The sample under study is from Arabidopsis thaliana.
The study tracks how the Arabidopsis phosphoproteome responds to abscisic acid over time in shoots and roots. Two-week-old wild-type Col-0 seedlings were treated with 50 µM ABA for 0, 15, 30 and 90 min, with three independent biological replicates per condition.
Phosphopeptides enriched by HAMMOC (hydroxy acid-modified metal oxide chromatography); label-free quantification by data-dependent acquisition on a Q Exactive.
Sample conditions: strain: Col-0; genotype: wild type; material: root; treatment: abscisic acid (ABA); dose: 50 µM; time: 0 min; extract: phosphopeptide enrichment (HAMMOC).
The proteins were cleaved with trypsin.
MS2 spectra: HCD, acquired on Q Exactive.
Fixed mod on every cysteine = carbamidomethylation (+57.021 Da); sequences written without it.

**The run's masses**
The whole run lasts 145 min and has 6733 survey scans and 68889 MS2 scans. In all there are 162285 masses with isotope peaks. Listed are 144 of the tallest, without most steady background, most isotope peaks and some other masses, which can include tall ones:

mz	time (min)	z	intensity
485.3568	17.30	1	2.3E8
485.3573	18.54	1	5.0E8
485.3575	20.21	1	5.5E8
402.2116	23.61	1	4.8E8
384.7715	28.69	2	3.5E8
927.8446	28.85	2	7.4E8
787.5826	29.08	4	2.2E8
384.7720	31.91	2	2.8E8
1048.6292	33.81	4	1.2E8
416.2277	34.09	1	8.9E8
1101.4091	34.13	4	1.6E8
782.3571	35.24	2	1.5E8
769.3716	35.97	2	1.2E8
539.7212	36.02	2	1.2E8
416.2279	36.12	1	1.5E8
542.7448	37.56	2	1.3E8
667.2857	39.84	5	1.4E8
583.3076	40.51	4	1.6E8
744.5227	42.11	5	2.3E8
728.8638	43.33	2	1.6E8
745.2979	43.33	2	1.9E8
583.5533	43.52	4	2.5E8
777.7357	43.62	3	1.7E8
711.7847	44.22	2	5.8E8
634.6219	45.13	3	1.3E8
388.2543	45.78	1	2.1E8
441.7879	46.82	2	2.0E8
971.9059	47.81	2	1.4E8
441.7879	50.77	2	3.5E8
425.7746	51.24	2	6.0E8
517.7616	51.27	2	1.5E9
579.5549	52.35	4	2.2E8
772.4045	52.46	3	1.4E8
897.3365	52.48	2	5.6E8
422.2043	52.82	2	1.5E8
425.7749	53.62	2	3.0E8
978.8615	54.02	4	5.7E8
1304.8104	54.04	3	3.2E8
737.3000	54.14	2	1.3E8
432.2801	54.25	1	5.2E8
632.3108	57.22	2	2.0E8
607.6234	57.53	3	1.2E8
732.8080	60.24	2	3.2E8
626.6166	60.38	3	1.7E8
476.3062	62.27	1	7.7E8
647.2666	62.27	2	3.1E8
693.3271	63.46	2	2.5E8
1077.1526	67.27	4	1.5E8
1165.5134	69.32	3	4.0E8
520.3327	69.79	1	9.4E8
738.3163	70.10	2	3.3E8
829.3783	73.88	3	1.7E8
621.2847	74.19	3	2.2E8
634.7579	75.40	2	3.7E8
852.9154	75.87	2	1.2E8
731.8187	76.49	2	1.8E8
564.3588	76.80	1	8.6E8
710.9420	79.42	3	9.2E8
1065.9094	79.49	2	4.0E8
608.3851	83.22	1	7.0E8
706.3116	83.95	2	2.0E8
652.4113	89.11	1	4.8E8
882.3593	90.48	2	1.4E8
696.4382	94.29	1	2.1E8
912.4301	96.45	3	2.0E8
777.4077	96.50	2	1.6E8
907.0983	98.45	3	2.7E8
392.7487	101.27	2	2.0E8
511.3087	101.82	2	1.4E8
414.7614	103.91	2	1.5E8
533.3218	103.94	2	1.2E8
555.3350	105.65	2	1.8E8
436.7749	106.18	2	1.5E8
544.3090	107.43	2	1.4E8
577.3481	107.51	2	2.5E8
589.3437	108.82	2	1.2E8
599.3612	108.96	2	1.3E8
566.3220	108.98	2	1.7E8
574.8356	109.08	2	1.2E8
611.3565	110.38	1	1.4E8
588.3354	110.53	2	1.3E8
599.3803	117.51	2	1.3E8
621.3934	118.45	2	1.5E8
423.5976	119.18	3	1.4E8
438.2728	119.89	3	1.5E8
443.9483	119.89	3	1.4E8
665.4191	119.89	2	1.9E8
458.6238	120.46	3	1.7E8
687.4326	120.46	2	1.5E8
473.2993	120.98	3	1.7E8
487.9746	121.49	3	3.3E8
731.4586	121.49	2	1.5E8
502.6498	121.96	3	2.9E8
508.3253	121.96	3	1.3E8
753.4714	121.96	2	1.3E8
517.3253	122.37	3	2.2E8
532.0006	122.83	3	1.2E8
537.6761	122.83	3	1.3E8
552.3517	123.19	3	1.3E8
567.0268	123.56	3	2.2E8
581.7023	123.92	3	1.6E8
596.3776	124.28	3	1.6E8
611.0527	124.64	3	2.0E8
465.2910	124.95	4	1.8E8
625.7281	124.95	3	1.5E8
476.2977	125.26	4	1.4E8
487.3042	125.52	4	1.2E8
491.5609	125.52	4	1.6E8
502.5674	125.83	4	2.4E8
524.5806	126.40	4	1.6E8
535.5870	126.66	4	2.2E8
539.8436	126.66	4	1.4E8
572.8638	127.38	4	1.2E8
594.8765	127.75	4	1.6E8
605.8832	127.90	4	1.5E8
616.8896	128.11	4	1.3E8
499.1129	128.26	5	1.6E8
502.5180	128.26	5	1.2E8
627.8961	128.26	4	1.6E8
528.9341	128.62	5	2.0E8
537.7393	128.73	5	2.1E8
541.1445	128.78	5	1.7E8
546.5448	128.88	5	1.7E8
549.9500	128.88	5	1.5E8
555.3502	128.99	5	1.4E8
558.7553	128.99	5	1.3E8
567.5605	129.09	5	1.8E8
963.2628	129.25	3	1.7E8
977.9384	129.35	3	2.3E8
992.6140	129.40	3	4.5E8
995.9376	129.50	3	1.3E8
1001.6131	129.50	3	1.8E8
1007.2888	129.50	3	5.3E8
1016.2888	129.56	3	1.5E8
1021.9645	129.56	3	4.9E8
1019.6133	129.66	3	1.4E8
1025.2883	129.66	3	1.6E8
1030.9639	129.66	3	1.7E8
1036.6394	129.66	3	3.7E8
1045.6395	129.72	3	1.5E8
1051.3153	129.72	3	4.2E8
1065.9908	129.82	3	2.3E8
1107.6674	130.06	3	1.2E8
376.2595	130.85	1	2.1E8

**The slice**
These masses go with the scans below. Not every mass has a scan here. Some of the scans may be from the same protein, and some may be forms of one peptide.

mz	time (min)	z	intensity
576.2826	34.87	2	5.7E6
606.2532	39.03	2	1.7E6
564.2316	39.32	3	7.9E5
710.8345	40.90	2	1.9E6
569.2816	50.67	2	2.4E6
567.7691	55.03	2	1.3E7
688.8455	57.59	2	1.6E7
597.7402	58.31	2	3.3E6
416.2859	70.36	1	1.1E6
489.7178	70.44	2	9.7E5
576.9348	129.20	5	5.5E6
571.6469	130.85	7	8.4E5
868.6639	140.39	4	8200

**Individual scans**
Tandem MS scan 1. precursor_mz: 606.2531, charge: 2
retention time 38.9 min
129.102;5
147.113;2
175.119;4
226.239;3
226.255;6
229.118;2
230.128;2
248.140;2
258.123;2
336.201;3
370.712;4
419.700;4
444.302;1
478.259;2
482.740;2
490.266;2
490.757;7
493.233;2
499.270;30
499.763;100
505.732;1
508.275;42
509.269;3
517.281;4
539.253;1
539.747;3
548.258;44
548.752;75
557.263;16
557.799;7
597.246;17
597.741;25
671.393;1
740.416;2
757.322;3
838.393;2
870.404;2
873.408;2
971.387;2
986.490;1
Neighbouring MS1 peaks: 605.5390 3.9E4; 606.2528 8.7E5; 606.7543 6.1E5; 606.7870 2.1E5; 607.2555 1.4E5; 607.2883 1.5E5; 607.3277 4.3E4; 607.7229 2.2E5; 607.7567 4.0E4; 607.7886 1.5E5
Candidate peptides:
1) QFS(ph)TGS(ph)LRR	0.55
2) QFS(ph)TGS(ph)IRR	0.30
3) QFS(ph)T(ph)GSIRR	0.10
Peak labels (best match): [(175.119, "y1"), (248.140, "a2"), (258.123, "b2-18"), (336.201, "y6-98^2+"), (419.700, "y7-98^2+"), (444.302, "y3"), (493.233, "y8-98^2+"), (557.263, "precursor-98^2+"), (597.246, "precursor-18^2+"), (597.741, "precursor-17^2+"), (671.393, "y6-98"), (838.393, "y7-98")]

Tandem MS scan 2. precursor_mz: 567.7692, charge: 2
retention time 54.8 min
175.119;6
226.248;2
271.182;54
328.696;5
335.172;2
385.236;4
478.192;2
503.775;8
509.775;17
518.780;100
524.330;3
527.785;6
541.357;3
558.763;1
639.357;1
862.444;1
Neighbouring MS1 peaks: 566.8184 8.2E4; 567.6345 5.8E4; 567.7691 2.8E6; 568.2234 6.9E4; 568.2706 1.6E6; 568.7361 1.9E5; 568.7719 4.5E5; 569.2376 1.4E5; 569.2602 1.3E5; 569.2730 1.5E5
Candidate peptides:
1) (pyro)-QSS(ph)LDPIRR	0.60
2) (pyro)-QS(ph)SLDPIRR	0.40
Peak labels (best match): [(175.119, "y1"), (271.182, "y4^2+"), (328.696, "y5^2+"), (385.236, "y6^2+"), (518.780, "precursor-98^2+"), (524.330, "y4-17"), (541.357, "y4"), (558.763, "precursor-18^2+"), (639.357, "y5-17"), (862.444, "b8-98")]

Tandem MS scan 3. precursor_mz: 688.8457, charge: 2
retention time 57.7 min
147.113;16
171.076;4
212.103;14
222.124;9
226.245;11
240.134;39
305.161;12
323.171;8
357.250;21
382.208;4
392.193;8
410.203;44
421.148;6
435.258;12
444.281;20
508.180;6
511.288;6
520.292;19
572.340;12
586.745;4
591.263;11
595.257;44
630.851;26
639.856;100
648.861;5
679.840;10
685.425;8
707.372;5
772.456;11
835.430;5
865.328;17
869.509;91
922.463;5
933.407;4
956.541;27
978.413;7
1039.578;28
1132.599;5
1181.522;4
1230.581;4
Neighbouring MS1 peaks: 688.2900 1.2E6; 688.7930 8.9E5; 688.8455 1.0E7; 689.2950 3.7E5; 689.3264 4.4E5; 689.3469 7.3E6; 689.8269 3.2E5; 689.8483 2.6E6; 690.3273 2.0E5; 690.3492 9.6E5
Candidate peptides:
1) (pyro)-QKT(ph)SPSLQSPLK	0.98
Peak labels: [(147.113, "y1"), (222.124, "b2-18"), (240.134, "b2"), (323.171, "b3-98"), (357.250, "y3"), (410.203, "b4-98"), (421.148, "b3"), (435.258, "y8^2+"), (444.281, "y4"), (508.180, "b4"), (520.292, "y10-98^2+"), (572.340, "y5"), (639.856, "precursor-98^2+"), (679.840, "precursor-18^2+"), (685.425, "y6"), (707.372, "b7-98"), (772.456, "y7"), (835.430, "b8-98"), (869.509, "y8"), (922.463, "b9-98"), (933.407, "b8"), (956.541, "y9"), (1039.578, "y10-98"), (1132.599, "b11-98"), (1230.581, "b11")]

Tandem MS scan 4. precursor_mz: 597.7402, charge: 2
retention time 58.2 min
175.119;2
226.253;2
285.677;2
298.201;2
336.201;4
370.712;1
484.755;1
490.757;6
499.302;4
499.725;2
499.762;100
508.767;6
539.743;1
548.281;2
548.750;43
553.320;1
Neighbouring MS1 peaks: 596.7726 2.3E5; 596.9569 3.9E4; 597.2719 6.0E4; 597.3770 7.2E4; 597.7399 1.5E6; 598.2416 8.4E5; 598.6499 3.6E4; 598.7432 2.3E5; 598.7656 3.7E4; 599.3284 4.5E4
Candidate peptides:
1) (pyro)-QFS(ph)TGS(ph)LRR	0.55
2) (pyro)-QFS(ph)TGS(ph)IRR	0.30
3) something else	0.15
Peak labels (best match): [(175.119, "y1"), (285.677, "y5-98^2+"), (336.201, "y6-98^2+"), (548.750, "precursor-98^2+")]

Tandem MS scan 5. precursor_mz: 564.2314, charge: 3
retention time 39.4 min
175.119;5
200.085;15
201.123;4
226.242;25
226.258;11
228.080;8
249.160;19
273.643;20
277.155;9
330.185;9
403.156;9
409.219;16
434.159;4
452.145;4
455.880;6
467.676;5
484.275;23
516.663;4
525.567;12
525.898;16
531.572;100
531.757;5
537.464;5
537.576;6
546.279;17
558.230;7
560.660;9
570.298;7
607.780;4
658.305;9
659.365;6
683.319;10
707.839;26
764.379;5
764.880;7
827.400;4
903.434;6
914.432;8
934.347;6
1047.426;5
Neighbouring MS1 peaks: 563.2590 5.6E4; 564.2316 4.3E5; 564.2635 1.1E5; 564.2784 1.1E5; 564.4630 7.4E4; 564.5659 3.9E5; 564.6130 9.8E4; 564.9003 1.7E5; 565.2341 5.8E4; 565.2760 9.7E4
Candidate peptides:
1) KDESEM(ox)S(ph)EIEIER	0.45
2) KDES(ph)EM(ox)SEIEIER	0.35
3) something else	0.20
Peak labels (best match): [(175.119, "y1"), (273.643, "y4^2+"), (330.185, "y5^2+"), (403.156, "b7-98^2+"), (452.145, "b7^2+"), (467.676, "b8-98^2+"), (516.663, "b8^2+"), (531.572, "precursor-98^3+"), (546.279, "y4"), (558.230, "precursor-18^3+"), (659.365, "y5"), (934.347, "b8-98"), (1047.426, "b9-98")]

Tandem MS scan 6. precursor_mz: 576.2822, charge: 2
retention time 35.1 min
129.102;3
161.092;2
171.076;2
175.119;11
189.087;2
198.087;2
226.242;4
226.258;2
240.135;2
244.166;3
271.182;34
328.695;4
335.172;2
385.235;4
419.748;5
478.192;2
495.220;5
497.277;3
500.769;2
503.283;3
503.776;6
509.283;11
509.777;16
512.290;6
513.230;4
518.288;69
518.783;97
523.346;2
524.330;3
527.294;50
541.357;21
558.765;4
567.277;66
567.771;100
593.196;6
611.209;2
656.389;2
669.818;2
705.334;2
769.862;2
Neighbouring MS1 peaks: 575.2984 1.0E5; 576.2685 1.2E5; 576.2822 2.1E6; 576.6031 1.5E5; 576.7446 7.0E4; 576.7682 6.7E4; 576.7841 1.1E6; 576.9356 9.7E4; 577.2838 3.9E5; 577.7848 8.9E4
Candidate peptides:
1) QSS(ph)LDPIRR	0.90
2) QS(ph)SLDPIRR	0.10
Peak labels (best match): [(175.119, "y1"), (198.087, "b2-18"), (271.182, "y4^2+"), (328.695, "y5^2+"), (385.235, "y6^2+"), (419.748, "y7-98^2+"), (513.230, "b5-98"), (523.346, "y4-18"), (524.330, "y4-17"), (527.294, "precursor-98^2+"), (541.357, "y4"), (567.277, "precursor-18^2+"), (567.771, "precursor-17^2+"), (593.196, "b5-18"), (611.209, "b5"), (656.389, "y5")]

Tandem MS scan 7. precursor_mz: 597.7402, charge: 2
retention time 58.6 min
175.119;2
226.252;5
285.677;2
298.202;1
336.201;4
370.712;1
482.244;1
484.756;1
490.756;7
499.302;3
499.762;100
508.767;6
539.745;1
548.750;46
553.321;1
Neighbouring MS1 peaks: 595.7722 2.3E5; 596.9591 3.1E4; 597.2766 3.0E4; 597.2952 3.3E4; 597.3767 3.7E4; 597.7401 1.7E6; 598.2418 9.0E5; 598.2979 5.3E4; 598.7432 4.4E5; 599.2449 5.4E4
Candidate peptides:
1) (pyro)-QFS(ph)TGS(ph)LRR	0.55
2) (pyro)-QFS(ph)TGS(ph)IRR	0.30
3) something else	0.15
Peak labels (best match): [(175.119, "y1"), (285.677, "y5-98^2+"), (336.201, "y6-98^2+"), (548.750, "precursor-98^2+")]

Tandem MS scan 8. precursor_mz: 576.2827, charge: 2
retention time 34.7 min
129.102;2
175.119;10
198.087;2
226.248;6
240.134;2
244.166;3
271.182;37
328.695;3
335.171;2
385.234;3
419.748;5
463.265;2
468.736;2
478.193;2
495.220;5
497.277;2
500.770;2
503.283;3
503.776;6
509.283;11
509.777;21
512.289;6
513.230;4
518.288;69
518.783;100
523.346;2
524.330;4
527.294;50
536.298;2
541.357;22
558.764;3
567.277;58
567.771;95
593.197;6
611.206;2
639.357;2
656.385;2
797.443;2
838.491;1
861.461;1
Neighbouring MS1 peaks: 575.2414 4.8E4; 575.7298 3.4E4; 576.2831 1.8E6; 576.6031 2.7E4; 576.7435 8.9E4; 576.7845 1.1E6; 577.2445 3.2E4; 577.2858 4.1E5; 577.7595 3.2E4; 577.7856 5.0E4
The same precursor as scan 6 and at about the same time. Recurring here: scan 6's b5, y1, y4, y4^2+, y5, y5^2+ and y6^2+.
Candidate peptides:
1) QSS(ph)LDPIRR	0.98
Peak labels: [(175.119, "y1"), (198.087, "b2-18"), (271.182, "y4^2+"), (328.695, "y5^2+"), (385.234, "y6^2+"), (419.748, "y7-98^2+"), (463.265, "y8-98^2+"), (468.736, "y7^2+"), (513.230, "b5-98"), (523.346, "y4-18"), (524.330, "y4-17"), (527.294, "precursor-98^2+"), (541.357, "y4"), (567.277, "precursor-18^2+"), (567.771, "precursor-17^2+"), (593.197, "b5-18"), (611.206, "b5"), (639.357, "y5-17"), (656.385, "y5"), (838.491, "y7-98")]

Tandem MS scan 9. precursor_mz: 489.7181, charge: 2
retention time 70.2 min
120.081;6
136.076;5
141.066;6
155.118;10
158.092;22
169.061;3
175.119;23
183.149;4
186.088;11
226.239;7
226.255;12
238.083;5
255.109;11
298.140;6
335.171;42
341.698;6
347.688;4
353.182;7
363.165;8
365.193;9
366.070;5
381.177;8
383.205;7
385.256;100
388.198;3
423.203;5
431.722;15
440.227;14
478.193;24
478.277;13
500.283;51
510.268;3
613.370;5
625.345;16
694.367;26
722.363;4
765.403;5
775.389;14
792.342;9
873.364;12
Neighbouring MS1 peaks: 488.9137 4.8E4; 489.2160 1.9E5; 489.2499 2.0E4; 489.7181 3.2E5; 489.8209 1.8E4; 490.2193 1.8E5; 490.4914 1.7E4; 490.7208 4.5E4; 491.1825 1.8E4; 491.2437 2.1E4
Candidate peptides:
1) (pyro)-QSS(ph)LDPIR	0.60
2) (pyro)-QS(ph)SLDPIR	0.35
Peak labels (best match): [(158.092, "y1-17"), (175.119, "y1"), (341.698, "y6-98^2+"), (366.070, "b3"), (381.177, "b4-98"), (385.256, "y3"), (500.283, "y4"), (613.370, "y5")]

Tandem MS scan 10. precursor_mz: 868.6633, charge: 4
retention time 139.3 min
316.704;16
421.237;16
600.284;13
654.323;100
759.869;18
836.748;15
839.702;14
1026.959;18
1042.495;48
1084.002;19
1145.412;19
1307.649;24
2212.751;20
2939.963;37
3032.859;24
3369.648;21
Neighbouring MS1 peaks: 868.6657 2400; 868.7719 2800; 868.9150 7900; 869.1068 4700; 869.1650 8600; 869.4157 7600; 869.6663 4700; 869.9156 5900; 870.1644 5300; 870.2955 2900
Candidate peptides: unknown

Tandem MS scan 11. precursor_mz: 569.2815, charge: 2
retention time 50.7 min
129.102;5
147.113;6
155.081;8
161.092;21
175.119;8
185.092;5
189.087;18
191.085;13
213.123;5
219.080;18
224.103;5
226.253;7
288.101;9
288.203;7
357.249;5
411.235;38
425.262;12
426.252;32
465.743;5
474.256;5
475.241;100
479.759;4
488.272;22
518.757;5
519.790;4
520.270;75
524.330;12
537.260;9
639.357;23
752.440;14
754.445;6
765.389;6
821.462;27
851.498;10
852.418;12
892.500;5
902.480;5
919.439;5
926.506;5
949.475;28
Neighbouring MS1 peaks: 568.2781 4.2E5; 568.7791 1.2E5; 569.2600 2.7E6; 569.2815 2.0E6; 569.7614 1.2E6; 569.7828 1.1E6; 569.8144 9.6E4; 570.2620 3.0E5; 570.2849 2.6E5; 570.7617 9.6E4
Candidate peptides:
1) TSPSLQS(ph)PLK	0.98
Peak labels: [(129.102, "y1-18"), (147.113, "y1"), (161.092, "a2"), (185.092, "int SP"), (189.087, "b2"), (357.249, "y3"), (426.252, "y8-98^2+"), (475.241, "y8^2+"), (518.757, "y9^2+"), (754.445, "y7-98"), (765.389, "y6"), (851.498, "y8-98"), (852.418, "y7"), (949.475, "y8")]

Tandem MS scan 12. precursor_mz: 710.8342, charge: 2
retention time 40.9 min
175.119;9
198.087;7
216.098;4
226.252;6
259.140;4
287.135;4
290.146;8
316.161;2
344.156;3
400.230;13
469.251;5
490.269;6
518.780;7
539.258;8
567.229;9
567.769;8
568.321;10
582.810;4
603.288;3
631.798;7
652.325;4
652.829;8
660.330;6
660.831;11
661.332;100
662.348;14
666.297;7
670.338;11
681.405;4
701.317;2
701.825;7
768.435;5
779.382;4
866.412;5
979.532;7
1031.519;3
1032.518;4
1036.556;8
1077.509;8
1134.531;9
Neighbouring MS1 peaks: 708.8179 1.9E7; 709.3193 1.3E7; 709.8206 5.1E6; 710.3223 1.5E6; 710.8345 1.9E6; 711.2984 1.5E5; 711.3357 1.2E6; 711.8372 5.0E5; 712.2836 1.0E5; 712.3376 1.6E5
Candidate peptides:
1) ASGAGPNSLVS(ph)PQR	0.99
Peak labels: [(175.119, "y1"), (198.087, "b3-18"), (216.098, "b3"), (259.140, "a4"), (287.135, "b4"), (316.161, "a5"), (344.156, "b5"), (400.230, "y3"), (469.251, "y4-98"), (490.269, "y9-98^2+"), (518.780, "y10-98^2+"), (539.258, "y9^2+"), (567.229, "y4"), (567.769, "y10^2+"), (568.321, "y5-98"), (582.810, "y12-98^2+"), (603.288, "y11^2+"), (631.798, "y12^2+"), (666.297, "y5"), (681.405, "y6-98"), (701.825, "precursor-18^2+"), (768.435, "y7-98"), (779.382, "y6"), (866.412, "y7"), (979.532, "y9-98"), (1036.556, "y10-98"), (1077.509, "y9"), (1134.531, "y10")]

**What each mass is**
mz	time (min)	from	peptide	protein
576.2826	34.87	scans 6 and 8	QSS(ph)LDPIRR	ILK1
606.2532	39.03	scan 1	QFS(ph)TGS(ph)LRR (site uncertain)	ILK1
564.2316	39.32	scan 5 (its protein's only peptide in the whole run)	KDESEM(ox)S(ph)EIEIER (only a guess)	hypothetical protein (A0A7G2FL60), if the peptide is right (rests on one peptide)
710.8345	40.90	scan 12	ASGAGPNSLVS(ph)PQR	MDC12.24
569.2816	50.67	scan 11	TSPSLQS(ph)PLK	B''ALPHA
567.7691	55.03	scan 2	(pyro)-QSS(ph)LDPIRR (site uncertain)	ILK1
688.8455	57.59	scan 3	(pyro)-QKT(ph)SPSLQSPLK	B''ALPHA
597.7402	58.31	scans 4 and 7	(pyro)-QFS(ph)TGS(ph)LRR (I or L uncertain)	ILK1
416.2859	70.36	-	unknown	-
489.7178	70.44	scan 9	(pyro)-QSS(ph)LDPIR (site uncertain)	ILK1
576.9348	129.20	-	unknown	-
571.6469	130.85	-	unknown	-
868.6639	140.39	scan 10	unknown	-

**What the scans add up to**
- Scans 1, 2, 4, 6, 7, 8 and 9: 3 peptides of Integrin-linked protein kinase 1 (ILK1, F4IS56). These scans cover residues 15-23 and 49-57 of its 479 residues.
- Scans 3 and 11: 2 peptides of Serine/threonine protein phosphatase 2A regulatory subunit B''alpha (B''ALPHA, Q9XGR4). These scans cover residues 107-118 of its 538 residues.